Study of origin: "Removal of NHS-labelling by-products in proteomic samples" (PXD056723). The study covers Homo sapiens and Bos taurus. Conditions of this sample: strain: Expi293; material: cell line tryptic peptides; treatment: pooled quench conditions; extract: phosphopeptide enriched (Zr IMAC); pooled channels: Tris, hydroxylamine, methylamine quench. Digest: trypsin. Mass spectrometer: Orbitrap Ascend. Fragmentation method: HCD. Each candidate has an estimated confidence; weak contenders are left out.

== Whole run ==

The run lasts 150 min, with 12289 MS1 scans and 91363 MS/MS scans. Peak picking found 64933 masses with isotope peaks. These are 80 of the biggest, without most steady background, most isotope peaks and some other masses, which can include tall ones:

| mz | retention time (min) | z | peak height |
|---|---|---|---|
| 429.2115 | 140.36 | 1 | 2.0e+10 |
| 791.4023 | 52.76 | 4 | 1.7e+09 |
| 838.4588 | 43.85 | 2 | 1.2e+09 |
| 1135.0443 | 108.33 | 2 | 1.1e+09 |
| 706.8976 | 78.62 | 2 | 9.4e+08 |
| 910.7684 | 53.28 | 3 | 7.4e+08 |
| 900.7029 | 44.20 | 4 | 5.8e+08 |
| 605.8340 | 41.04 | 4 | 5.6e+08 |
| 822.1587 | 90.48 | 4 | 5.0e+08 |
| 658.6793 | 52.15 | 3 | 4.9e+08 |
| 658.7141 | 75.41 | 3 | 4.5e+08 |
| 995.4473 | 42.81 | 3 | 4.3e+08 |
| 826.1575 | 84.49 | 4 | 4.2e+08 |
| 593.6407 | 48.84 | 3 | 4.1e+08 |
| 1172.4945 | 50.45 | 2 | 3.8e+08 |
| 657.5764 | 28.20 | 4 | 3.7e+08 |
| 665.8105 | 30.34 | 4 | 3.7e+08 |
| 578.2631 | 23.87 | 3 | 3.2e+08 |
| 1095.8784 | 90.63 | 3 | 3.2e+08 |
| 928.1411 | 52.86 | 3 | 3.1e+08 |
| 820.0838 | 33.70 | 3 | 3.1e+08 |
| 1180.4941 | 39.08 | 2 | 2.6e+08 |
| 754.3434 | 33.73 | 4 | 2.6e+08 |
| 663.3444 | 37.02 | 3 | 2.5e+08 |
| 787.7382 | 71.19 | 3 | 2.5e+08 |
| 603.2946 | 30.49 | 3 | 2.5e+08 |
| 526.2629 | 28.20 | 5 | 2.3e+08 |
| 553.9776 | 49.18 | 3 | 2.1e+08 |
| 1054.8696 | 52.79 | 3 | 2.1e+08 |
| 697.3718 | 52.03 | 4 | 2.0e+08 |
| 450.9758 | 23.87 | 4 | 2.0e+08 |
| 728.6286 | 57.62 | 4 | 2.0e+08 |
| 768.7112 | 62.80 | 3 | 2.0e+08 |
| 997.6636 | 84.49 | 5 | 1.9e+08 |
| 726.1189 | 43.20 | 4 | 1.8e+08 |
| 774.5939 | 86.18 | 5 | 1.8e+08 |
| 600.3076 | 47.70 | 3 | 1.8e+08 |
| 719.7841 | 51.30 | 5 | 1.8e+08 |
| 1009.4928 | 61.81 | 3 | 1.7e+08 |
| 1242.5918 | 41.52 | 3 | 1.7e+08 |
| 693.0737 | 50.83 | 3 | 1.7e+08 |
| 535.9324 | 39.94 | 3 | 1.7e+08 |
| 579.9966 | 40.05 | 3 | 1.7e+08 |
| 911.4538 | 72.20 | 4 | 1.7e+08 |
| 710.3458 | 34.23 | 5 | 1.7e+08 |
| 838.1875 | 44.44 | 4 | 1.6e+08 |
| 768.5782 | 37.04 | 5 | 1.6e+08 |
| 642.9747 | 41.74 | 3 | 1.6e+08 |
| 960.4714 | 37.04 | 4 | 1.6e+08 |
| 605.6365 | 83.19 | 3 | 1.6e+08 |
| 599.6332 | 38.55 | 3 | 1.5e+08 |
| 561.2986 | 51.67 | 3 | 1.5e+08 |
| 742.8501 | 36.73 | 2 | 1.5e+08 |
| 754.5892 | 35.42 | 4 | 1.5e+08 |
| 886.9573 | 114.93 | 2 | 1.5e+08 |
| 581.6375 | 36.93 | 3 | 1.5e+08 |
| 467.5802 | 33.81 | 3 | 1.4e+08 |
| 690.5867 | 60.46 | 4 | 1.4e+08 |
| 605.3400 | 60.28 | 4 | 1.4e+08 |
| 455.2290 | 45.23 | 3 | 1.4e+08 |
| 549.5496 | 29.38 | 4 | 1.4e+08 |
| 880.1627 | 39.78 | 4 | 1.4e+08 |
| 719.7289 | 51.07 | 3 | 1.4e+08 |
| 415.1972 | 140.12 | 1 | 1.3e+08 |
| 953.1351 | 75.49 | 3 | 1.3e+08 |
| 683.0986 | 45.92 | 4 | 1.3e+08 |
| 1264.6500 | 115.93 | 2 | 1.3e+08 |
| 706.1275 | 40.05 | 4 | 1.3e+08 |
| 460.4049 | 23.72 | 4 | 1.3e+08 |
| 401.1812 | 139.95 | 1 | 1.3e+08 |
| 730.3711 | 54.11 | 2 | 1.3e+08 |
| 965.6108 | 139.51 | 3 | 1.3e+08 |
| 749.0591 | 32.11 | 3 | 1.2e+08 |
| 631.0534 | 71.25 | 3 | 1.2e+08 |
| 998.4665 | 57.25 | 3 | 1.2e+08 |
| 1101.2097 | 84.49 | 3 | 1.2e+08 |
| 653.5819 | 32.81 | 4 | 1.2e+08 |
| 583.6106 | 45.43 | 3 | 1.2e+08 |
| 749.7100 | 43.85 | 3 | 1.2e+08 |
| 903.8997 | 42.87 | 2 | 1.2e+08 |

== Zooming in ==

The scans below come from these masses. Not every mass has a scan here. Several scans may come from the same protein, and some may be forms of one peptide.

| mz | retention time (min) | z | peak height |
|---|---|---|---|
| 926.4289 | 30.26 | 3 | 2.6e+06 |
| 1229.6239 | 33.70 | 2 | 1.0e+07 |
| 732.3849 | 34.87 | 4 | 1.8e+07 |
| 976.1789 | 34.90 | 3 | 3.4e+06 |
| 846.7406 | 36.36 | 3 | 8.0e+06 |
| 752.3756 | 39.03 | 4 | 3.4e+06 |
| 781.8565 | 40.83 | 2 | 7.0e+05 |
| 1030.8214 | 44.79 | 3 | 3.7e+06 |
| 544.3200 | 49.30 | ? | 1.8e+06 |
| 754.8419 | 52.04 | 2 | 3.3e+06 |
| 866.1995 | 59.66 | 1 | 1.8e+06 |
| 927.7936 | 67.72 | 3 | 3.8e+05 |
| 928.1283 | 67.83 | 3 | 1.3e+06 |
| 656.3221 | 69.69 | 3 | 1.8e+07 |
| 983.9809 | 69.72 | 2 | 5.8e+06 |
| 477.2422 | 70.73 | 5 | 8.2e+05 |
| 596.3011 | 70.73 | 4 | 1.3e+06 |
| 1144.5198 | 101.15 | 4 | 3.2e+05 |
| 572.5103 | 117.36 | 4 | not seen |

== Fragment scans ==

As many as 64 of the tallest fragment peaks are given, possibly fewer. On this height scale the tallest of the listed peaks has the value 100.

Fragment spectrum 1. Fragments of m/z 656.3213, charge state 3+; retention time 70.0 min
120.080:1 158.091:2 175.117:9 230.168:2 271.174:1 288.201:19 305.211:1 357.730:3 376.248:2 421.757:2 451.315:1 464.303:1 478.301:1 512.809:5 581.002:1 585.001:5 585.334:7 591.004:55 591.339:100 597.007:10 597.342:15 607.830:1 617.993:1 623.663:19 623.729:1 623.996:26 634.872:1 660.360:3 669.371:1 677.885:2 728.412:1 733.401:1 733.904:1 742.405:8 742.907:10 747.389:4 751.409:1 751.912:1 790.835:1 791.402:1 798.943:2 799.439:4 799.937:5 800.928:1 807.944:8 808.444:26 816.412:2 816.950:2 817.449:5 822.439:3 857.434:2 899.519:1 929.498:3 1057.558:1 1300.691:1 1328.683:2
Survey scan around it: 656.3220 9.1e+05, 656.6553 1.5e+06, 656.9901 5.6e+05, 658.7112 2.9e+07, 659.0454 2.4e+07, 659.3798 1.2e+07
Ions assigned:
y1 175.117
y2 288.201
y6 660.360
y7 747.389
b1 376.248
y1-NH3 158.091
y2-NH3 271.174
y5-H2O 585.334
y8-H3PO4 816.412
y9-H3PO4 929.498
y10-H3PO4 1057.558
b4-H3PO4^2 357.730
b5-H3PO4^2 421.757
b6-H3PO4^2 478.301
b12-H3PO4^2 791.402
p-H3PO4^3 623.663
cleaved tag 305.211
p-H3PO4^3 iso1 623.996
Top hit: (+304.21)-ALS(+79.97)RQLS(+79.97)SGVSEIR
Confidence: 85%
Other possibilities: (+304.21)-ALS(+79.97)RQLSS(+79.97)GVSEIR (10%)
Too few site-determining ions to place the modification firmly.

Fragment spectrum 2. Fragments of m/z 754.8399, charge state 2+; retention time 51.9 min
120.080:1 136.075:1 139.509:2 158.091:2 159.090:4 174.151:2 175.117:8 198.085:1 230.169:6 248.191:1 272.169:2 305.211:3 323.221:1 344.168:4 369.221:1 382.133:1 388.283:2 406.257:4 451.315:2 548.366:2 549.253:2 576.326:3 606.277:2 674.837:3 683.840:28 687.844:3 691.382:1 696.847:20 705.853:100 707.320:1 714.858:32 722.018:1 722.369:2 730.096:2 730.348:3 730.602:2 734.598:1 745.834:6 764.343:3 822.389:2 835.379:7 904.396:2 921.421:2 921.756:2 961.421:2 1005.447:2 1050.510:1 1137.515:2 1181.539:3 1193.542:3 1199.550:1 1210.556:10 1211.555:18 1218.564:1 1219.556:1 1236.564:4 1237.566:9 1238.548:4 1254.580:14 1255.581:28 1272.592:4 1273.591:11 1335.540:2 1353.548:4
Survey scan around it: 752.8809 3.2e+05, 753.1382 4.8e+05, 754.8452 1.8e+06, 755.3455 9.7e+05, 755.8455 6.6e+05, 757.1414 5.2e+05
Ions assigned:
y1 175.117
y4 549.253
y5 606.277
y6 707.320
y7 764.343
y8 835.379
b1 406.257
y1-NH3 158.091
y2-NH3 344.168
y9-H3PO4 904.396
y10-H3PO4 1005.447
b3-H3PO4 576.326
b9-H3PO4 1050.510
p-H3PO4^2 705.853
p-H2O^2 745.834
imm(W) 159.090
cleaved tag 305.211
Top hit: (+304.21)-TTS(+79.97)AGTGGMWR
Confidence: 85%
Other possibilities: (+304.21)-TT(+79.97)SAGTGGMWR (10%)
Too few site-determining ions to place the modification firmly.

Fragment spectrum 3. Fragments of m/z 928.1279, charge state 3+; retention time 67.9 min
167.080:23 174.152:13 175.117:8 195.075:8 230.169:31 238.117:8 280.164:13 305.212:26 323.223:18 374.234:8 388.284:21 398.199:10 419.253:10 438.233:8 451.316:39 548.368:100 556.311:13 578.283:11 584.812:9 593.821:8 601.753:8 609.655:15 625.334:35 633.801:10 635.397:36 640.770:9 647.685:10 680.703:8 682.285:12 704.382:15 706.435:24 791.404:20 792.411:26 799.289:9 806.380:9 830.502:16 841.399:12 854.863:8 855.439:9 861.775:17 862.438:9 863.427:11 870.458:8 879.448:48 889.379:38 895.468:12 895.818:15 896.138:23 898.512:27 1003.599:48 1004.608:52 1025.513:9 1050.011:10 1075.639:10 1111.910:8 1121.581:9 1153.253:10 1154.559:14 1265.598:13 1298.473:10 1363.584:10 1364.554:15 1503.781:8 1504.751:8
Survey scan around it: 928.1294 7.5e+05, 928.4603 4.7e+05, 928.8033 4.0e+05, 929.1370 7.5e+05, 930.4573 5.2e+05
Ions assigned:
y1 451.316
y2 548.368
y3 635.397
y4 706.435
y7 1003.599
b1 419.253
b2 556.311
b8^2 640.770
b3-H3PO4 625.334
b5-H3PO4 889.379
b9-NH3 1364.554
b9-H2O^2 682.285
int PTGAA 398.199
cleaved tag 305.212
y7 iso1 1004.608
Top hit: (+304.21)-NHS(+79.97)PS(+79.97)PPVTPTGAAPSLASPK(+304.21) at M+1
Confidence: 95%
Other possibilities: none close

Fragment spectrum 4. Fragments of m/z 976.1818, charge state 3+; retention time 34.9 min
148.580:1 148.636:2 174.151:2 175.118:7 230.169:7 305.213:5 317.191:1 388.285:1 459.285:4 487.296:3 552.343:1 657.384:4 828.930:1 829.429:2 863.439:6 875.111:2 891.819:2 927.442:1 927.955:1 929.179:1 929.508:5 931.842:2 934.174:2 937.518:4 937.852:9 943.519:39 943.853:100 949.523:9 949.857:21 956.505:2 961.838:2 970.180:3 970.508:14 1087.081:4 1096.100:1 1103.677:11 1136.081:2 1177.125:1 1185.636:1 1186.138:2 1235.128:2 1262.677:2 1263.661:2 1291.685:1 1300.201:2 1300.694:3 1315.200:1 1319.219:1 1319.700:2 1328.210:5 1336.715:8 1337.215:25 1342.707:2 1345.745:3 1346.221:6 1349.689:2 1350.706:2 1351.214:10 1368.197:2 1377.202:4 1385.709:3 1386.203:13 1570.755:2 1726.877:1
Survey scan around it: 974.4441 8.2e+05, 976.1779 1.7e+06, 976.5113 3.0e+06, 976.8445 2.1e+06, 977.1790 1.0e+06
Ions assigned:
y1 175.118
y3 317.191
y5 487.296
y8 1103.677
y8^2 552.343
y13^2 829.429
b2 459.285
b4 657.384
b15^2 828.930
y22-H3PO4^2 1185.636
b16-H3PO4^2 863.439
b23-NH3^2 1368.197
p-H3PO4^3 943.519
p-H2O^3 970.180
p-NH3^3 970.508
cleaved tag 305.213
p-H3PO4^3 iso1 943.853
y22-H3PO4^2 iso1 1186.138
Top hit: (+304.21)-PGPTPSGTNVGSSGRS(+79.97)PSK(+304.21)AVAAR
Confidence: 85%
Other possibilities: none close

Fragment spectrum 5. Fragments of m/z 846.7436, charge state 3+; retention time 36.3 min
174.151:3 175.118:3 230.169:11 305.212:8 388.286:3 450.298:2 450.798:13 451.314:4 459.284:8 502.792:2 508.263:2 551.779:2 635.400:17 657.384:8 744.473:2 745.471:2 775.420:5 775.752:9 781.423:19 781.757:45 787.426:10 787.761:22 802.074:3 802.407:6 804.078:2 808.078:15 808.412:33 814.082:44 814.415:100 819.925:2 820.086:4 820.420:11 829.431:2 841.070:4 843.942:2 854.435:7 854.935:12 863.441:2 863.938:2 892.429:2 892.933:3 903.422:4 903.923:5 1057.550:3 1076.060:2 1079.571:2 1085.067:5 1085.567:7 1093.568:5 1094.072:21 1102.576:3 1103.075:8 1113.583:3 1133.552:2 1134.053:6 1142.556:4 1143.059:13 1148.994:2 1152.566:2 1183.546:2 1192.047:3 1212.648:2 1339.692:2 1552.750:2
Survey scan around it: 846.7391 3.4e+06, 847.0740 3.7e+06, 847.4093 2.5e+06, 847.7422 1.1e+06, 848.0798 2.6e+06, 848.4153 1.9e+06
Ions assigned:
y1 451.314
y3 635.400
y4 802.407
y6^2 508.263
y7^2 551.779
b2 459.284
b4 657.384
b9 1113.583
b10 1212.648
y7-H3PO4^2 502.792
y15-H3PO4^2 892.429
b15-H3PO4^2 819.925
b16-H3PO4^2 903.422
p-H3PO4^3 814.082
p-NH3^3 841.070
cleaved tag 305.212
p-H3PO4^3 iso1 814.415
y15-H3PO4^2 iso1 892.933
b16-H3PO4^2 iso1 903.923
Top hit: (+304.21)-PGPTPSGTNVGS(+79.97)SGRS(+79.97)PSK(+304.21)
Confidence: 95%
Other possibilities: none close

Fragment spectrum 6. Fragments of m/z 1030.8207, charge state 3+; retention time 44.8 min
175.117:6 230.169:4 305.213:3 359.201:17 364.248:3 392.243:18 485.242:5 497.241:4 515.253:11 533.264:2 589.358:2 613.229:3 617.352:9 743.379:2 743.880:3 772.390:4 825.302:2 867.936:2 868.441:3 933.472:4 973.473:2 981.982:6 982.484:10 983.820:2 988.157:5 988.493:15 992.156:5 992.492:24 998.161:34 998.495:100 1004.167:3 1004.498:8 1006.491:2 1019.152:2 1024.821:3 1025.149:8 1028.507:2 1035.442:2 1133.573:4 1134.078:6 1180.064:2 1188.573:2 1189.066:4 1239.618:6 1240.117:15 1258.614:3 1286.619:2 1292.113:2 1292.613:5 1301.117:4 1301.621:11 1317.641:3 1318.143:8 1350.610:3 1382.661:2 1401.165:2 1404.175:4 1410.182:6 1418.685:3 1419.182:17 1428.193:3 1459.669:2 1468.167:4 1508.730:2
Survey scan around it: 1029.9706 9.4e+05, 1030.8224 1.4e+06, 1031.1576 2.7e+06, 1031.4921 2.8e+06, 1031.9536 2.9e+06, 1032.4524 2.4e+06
Ions assigned:
y1 175.117
y3 359.201
y5 613.229
y7 825.302
y9 1035.442
b1 392.243
b4 617.352
b11 1258.614
b13^2 743.379
b19^2 1028.507
b21^2 1133.573
b23^2 1239.618
y5-H3PO4 515.253
y17-H3PO4^2 867.936
y24-H3PO4^2 1188.573
y27-H3PO4^2 1301.117
b25-H3PO4^2 1317.641
a1 364.248
a4 589.358
p-H3PO4^3 998.161
p-H2O^3 1024.821
p-NH3^3 1025.149
cleaved tag 305.213
b13^2 iso1 743.880
y17-H3PO4^2 iso1 868.441
p-H3PO4^3 iso1 998.495
b21^2 iso1 1134.078
y24-H3PO4^2 iso1 1189.066
b23^2 iso1 1240.117
y27-H3PO4^2 iso1 1301.621
b25-H3PO4^2 iso1 1318.143
Top hit: (+304.21)-SPGAPSAGEAEARPSPSTTPLPDSS(+79.97)PSR
Confidence: 80%
Other possibilities: (+304.21)-SPGAPSAGEAEARPSPSTTPLPDS(+79.97)SPSR (5%)
Too few site-determining ions to place the modification firmly.

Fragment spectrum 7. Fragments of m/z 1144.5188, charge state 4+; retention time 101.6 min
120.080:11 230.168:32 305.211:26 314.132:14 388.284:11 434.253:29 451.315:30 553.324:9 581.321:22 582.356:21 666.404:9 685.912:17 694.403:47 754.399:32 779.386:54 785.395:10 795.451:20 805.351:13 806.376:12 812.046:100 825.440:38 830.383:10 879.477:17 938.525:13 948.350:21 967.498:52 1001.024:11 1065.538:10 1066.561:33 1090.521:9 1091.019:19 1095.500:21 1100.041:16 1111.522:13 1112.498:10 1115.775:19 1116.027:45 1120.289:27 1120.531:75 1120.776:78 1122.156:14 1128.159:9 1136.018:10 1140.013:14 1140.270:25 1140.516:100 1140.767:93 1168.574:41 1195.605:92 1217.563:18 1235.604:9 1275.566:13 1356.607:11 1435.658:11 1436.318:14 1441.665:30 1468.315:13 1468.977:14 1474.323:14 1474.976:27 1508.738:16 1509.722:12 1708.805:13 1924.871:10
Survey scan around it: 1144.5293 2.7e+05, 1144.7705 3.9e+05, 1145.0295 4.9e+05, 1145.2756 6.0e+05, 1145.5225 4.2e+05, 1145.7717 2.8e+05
Ions assigned: -
Top hit: no confident match

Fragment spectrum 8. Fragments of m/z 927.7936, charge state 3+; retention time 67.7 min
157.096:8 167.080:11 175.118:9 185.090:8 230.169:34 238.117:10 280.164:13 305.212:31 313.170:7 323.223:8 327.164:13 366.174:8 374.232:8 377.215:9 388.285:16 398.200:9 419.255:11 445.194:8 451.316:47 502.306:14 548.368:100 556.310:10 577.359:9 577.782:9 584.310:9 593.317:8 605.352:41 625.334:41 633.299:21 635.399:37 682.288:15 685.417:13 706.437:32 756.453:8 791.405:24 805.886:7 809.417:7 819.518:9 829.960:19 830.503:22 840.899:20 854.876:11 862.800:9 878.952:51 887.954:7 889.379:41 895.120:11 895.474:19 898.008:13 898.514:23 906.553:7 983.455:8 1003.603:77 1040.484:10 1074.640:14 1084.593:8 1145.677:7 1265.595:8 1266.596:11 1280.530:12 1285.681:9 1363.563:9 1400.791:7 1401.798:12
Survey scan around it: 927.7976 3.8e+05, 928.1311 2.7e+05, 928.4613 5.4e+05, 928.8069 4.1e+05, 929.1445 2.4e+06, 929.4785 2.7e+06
Ions assigned:
y1 451.316
y2 548.368
y3 635.399
y4 706.437
y5 819.518
y6 906.553
y7 1003.603
y7^2 502.306
y8 1074.640
y9 1145.677
y12 1400.791
y16^2 898.008
b1 419.255
b2 556.310
b8 1280.530
b3-H3PO4 625.334
b3-H3PO4^2 313.170
b5-H3PO4 889.379
b5-H3PO4^2 445.194
b9-H2O 1363.563
b9-H2O^2 682.288
b14-H3PO4^2 840.899
int PS-CO 157.096
int PS-H2O 167.080
int PS 185.090
int PTGA 327.164
int PTGAA 398.200
cleaved tag 305.212
y16^2 iso1 898.514
y12 iso1 1401.798
Top hit: (+304.21)-NHS(+79.97)PS(+79.97)PPVTPTGAAPSLASPK(+304.21)
Confidence: 98%
Other possibilities: none close

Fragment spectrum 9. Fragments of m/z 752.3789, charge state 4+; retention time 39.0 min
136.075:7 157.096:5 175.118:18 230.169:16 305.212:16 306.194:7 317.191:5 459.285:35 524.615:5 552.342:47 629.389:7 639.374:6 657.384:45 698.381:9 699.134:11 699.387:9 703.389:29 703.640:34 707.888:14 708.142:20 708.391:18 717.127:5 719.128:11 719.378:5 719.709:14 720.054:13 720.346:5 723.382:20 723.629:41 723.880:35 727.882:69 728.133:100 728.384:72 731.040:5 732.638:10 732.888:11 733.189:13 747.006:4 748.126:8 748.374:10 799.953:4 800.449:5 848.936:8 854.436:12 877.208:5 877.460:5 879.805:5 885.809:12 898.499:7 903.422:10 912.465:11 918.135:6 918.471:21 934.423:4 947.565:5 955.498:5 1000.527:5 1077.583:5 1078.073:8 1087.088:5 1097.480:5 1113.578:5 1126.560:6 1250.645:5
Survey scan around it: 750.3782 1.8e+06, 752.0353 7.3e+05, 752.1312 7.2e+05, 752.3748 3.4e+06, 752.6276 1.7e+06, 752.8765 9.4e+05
Ions assigned:
y1 175.118
y3 317.191
y8^2 552.342
b2 459.285
b4 657.384
b9 1113.578
y14-H3PO4^2 848.936
y16-H3PO4^2 955.498
y20-H3PO4^2 1126.560
b4-H2O 639.374
b16-H3PO4^2 903.422
a4 629.389
p-H3PO4^4 727.882
p-NH3^4 748.126
cleaved tag 305.212
p-H3PO4^4 iso1 728.133
p-H3PO4^4 iso2 728.384
p-NH3^4 iso1 748.374
Top hit: (+304.21)-PGPTPSGTNVGS(+79.97)SGRS(+79.97)PSK(+304.21)AVAAR
Confidence: 40%
Other possibilities: (+304.21)-PGPTPSGTNVGSS(+79.97)GRS(+79.97)PSK(+304.21)AVAAR (40%)
Too few site-determining ions to place the modification firmly.

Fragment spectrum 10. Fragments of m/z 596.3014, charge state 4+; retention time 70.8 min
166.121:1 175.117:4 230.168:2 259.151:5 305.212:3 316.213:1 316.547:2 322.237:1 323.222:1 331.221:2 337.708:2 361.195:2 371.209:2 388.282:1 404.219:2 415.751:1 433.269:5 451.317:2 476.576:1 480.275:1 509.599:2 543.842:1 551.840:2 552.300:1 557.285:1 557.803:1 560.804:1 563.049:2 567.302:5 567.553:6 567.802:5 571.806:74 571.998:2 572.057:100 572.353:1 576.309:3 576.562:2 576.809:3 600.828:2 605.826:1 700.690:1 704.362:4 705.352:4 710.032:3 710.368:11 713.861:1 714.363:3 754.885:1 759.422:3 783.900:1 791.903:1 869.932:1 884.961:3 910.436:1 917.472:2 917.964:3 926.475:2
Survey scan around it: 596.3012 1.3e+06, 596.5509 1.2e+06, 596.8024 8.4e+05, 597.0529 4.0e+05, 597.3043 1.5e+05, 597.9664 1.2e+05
Ions assigned:
y1 175.117
y2 361.195
y3^2 259.151
y9^2 605.826
y9^3 404.219
y11^2 713.861
y13^2 791.903
y14^3 557.285
b1 433.269
y11-NH3^2 705.352
y12-NH3^2 754.885
y15-H3PO4^2 869.932
y16-H3PO4^2 926.475
b5-H3PO4 759.422
p-H3PO4^4 571.806
cleaved tag 305.212
p-H3PO4^4 iso1 572.057
Top hit: (+304.21)-QLS(+79.97)SGVSEIRHTADRWR
Confidence: 50%
Other possibilities: (+304.21)-QLSS(+79.97)GVSEIRHTADRWR (45%)
Too few site-determining ions to place the modification firmly.

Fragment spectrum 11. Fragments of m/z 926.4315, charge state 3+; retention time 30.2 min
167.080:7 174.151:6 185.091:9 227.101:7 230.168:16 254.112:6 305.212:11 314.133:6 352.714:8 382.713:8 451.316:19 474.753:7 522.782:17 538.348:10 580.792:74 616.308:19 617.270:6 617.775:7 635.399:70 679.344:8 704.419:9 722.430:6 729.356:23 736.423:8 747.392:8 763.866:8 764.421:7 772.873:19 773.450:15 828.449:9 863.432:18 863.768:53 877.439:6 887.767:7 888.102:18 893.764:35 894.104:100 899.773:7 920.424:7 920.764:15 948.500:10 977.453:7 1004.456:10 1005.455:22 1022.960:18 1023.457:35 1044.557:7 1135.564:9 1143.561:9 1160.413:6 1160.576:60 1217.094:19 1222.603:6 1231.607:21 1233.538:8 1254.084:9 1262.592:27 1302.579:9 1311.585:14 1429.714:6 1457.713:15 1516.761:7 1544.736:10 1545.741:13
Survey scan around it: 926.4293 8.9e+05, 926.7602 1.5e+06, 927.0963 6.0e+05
Ions assigned:
y1 451.316
y2 538.348
y3 635.399
y8 1233.538
y8^2 617.270
b4 764.421
b4^2 382.713
b6 948.500
b6^2 474.753
b8 1160.576
b8^2 580.792
b9 1231.607
b9^2 616.308
b11 1457.713
b11^2 729.356
b12 1544.736
b12^2 772.873
y4-H3PO4 704.419
y4-H3PO4^2 352.714
y8-H3PO4 1135.564
y9-H3PO4 1222.603
b4-NH3 747.392
b8-NH3 1143.561
b12-H2O^2 763.866
b17-H3PO4^2 1022.960
a4 736.423
a11 1429.714
p-H3PO4^3 893.764
p-H2O^3 920.424
p-NH3^3 920.764
int PS-H2O 167.080
int PS 185.091
int EP 227.101
int SEP 314.133
cleaved tag 305.212
y8^2 iso1 617.775
p-H3PO4^3 iso1 894.104
b17-H3PO4^2 iso1 1023.457
b12 iso1 1545.741
Top hit: (+304.21)-SRSEPSPDAPESPSSC(+57.02)S(+79.97)PSK(+304.21)
Confidence: 45%
Other possibilities: (+304.21)-SRSEPSPDAPESPSS(+79.97)C(+57.02)SPSK(+304.21) (30%); (+304.21)-SRSEPSPDAPESPS(+79.97)SC(+57.02)SPSK(+304.21) (20%)
Too few site-determining ions to place the modification firmly.

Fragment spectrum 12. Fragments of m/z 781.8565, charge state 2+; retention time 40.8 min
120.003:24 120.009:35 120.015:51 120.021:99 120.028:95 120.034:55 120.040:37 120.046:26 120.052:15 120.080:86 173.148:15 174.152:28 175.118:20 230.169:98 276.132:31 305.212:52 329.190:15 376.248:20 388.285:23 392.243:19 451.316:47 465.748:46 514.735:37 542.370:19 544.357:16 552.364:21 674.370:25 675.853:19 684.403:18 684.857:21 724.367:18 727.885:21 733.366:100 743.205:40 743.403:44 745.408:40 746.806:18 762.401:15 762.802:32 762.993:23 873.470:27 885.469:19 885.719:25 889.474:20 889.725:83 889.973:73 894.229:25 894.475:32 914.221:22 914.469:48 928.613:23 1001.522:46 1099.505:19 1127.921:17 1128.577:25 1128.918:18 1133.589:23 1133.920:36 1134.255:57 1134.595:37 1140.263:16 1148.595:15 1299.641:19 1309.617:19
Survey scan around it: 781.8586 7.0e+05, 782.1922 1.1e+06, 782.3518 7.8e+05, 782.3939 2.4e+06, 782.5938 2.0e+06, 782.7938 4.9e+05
Ions assigned: -
Top hit: no reliable match

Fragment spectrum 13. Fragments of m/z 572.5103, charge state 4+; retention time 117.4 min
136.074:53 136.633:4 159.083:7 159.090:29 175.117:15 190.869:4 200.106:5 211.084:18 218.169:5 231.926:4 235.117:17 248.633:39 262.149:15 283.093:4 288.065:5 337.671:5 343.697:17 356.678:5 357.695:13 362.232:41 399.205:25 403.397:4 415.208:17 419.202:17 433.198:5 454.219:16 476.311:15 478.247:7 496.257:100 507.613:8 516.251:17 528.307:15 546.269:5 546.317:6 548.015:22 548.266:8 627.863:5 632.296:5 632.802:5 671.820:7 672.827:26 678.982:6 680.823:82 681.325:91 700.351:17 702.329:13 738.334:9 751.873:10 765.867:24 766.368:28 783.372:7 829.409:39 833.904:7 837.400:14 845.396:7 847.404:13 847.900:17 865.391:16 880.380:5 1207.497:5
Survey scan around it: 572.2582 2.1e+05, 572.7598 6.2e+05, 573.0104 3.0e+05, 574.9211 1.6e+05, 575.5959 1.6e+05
Ions assigned:
y1 175.117
y2 262.149
y3 399.205
y3^2 200.106
y4 496.257
y4^2 248.633
y6 845.396
y9^2 632.296
y10^2 680.823
y10^3 454.219
y11^2 738.334
b1 362.232
y4-H2O 478.247
y10-H2O^2 671.820
b3-H3PO4 528.307
b5-H3PO4 829.409
b9-H3PO4^2 672.827
b10-H3PO4^2 765.867
b11-H3PO4^2 847.404
p-H3PO4^4 548.015
int PH 235.117
int FRD 419.202
int DPFR 516.251
int PFRDW 702.329
int PFRDWY 865.391
imm(Y) 136.074
imm(W) 159.090
p-H3PO4^4 iso1 548.266
y9^2 iso1 632.802
y10^2 iso1 681.325
b10-H3PO4^2 iso1 766.368
b11-H3PO4^2 iso1 847.900
Top hit: (+304.21)-GPS(+79.97)WDPFRDWYPHSR
Confidence: 99%
Other possibilities: none close

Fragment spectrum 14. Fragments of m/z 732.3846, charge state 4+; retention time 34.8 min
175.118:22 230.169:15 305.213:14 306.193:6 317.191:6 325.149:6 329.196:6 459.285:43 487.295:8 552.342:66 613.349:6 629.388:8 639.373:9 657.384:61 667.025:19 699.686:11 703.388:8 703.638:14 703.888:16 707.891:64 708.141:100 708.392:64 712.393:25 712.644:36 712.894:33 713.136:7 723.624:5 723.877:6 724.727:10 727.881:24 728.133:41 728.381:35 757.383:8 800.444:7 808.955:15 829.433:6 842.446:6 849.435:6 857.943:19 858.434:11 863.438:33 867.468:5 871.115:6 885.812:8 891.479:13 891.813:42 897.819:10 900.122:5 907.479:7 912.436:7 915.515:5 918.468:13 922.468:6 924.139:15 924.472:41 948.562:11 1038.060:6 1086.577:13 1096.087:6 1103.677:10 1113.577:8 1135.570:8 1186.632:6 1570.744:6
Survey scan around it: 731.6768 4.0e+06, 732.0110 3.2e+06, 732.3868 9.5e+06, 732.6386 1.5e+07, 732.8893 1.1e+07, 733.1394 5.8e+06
Same neutral mass as scan 4, in a different charge state and at about the same time. Recurring here: that scan's b2, b4, y1, y3, y5, y8, y8^2 and y13^2.
Ions assigned:
y1 175.118
y3 317.191
y5 487.295
y8 1103.677
y8^2 552.342
y13^2 829.433
y14^2 857.943
y15^2 907.479
y20^2 1135.570
y20^3 757.383
b2 459.285
b4 657.384
b9 1113.577
y14-H3PO4^2 808.955
y14-NH3^2 849.435
y16-H3PO4^2 915.515
y19-H3PO4^2 1038.060
y20-H3PO4^2 1086.577
b4-H2O 639.373
b16-H3PO4^2 863.438
a4 629.388
p-H3PO4^4 707.891
p-H2O^4 727.881
p-NH3^4 728.133
cleaved tag 305.213
p-H3PO4^4 iso1 708.141
p-H3PO4^4 iso2 708.392
p-NH3^4 iso1 728.381
Top hit: (+304.21)-PGPTPSGTNVGSSGRS(+79.97)PSK(+304.21)AVAAR
Confidence: 90%
Other possibilities: none close

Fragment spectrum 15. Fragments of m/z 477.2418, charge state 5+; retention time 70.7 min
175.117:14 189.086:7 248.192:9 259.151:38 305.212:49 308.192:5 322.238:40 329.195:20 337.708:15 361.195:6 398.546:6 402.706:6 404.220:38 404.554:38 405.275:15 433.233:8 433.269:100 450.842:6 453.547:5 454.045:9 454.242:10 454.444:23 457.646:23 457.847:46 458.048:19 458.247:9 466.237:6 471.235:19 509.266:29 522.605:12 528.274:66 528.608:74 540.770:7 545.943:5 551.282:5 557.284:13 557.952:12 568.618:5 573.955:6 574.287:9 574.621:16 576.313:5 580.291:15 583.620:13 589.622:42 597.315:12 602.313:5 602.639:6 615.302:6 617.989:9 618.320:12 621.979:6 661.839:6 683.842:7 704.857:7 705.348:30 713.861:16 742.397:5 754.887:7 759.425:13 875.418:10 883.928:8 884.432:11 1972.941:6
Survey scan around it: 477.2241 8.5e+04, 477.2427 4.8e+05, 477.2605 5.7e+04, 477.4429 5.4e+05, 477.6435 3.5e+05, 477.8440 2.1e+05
Ions assigned:
y1 175.117
y2 361.195
y3^2 259.151
y6^2 402.706
y7^2 471.235
y9^3 404.220
y11^2 713.861
y12^3 509.266
y13^3 528.274
y14^3 557.284
b1 433.269
y8-NH3^2 540.770
y9-NH3^2 597.315
y10-NH3^2 661.839
y11-H2O^2 704.857
y11-NH3^2 705.348
y12-NH3^2 754.887
b5-H3PO4 759.425
a1 405.275
p-H3PO4^5 457.646
cleaved tag 305.212
y9^3 iso1 404.554
p-H3PO4^5 iso1 457.847
p-H3PO4^5 iso2 458.048
p-H3PO4^5 iso3 458.247
y13^3 iso1 528.608
Top hit: (+304.21)-QLS(+79.97)SGVSEIRHTADRWR
Confidence: 80%
Other possibilities: (+304.21)-QLSS(+79.97)GVSEIRHTADRWR (15%)
Too few site-determining ions to place the modification firmly.

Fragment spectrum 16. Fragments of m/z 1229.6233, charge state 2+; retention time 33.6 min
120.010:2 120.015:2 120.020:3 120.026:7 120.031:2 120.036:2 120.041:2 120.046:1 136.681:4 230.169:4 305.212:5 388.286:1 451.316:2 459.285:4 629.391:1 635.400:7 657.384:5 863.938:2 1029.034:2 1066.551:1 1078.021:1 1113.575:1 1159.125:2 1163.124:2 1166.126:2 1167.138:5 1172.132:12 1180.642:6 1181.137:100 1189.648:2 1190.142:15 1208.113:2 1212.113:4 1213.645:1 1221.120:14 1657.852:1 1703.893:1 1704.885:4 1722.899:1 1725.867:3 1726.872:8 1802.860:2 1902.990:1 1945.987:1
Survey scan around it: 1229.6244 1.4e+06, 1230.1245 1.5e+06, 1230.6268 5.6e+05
Against scan 5, this peptide measures about 79.98 Da lighter. Shared peaks include scan 5's b2, b4, b9, y1 and y3.
Ions assigned:
y1 451.316
y3 635.400
b2 459.285
b4 657.384
b9 1113.575
y15-H3PO4 1703.893
b16-H3PO4 1725.867
a4 629.391
p-H3PO4^2 1180.642
p-NH3^2 1221.120
cleaved tag 305.212
Top hit: (+304.21)-PGPTPSGTNVGSSGRS(+79.97)PSK(+304.21)
Confidence: 65%
Other possibilities: (+304.21)-PGPTPSGTNVGS(+79.97)SGRSPSK(+304.21) (15%); (+304.21)-PGPTPSGTNVGSS(+79.97)GRSPSK(+304.21) (10%)
Too few site-determining ions to place the modification firmly.

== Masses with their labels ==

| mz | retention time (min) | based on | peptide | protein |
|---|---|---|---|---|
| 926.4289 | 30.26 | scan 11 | (+304.21)-SRSEPSPDAPESPSSC(+57.02)S(+79.97)PSK(+304.21) (site uncertain) | NHSL1 |
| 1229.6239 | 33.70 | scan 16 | (+304.21)-PGPTPSGTNVGSSGRS(+79.97)PSK(+304.21) (site uncertain) | SEC61B |
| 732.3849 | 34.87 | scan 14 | (+304.21)-PGPTPSGTNVGSSGRS(+79.97)PSK(+304.21)AVAAR | SEC61B |
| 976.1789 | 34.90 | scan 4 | (+304.21)-PGPTPSGTNVGSSGRS(+79.97)PSK(+304.21)AVAAR | SEC61B |
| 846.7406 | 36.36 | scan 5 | (+304.21)-PGPTPSGTNVGS(+79.97)SGRS(+79.97)PSK(+304.21) | SEC61B |
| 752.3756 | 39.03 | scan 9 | (+304.21)-PGPTPSGTNVGS(+79.97)SGRS(+79.97)PSK(+304.21)AVAAR (only a guess) | SEC61B, if the peptide is right |
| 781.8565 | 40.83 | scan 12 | unknown | - |
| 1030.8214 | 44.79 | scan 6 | (+304.21)-SPGAPSAGEAEARPSPSTTPLPDSS(+79.97)PSR (site uncertain) | NHSL1 |
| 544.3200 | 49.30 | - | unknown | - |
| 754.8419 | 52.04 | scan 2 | (+304.21)-TTS(+79.97)AGTGGMWR (site uncertain) | SEC61B |
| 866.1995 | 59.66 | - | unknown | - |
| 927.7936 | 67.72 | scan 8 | (+304.21)-NHS(+79.97)PS(+79.97)PPVTPTGAAPSLASPK(+304.21) | NHSL1 |
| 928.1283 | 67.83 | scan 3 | (+304.21)-NHS(+79.97)PS(+79.97)PPVTPTGAAPSLASPK(+304.21) at M+1 | NHSL1 |
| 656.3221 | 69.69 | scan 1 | (+304.21)-ALS(+79.97)RQLS(+79.97)SGVSEIR (site uncertain) | HSPB1 |
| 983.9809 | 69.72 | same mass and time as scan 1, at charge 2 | (+304.21)-ALS(+79.97)RQLS(+79.97)SGVSEIR (site uncertain) | HSPB1 |
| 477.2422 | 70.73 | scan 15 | (+304.21)-QLS(+79.97)SGVSEIRHTADRWR (site uncertain) | HSPB1 |
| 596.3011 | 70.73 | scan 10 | (+304.21)-QLS(+79.97)SGVSEIRHTADRWR (site uncertain) | HSPB1 |
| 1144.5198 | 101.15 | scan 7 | unknown | - |
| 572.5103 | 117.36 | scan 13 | (+304.21)-GPS(+79.97)WDPFRDWYPHSR | HSPB1 |

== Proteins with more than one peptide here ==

- Scans 1, 10, 13 and 15: 3 peptides of Heat shock protein beta-1 (HSPB1, P04792). These scans cover residues 13-27 and 76-96 of its 205 residues.
- Scans 2, 4, 5, 14 and 16: 3 peptides of Protein transport protein Sec61 subunit beta (SEC61B, P60468). These scans cover residues 2-25 and 47-57 of its 96 residues. Scan 9 may belong here too.
- Scans 3, 6, 8 and 11: 3 peptides of NHS-like protein 1 (NHSL1, Q5SYE7). These scans cover residues 1167-1194, 1384-1404 and 1456-1475 of its 1610 residues.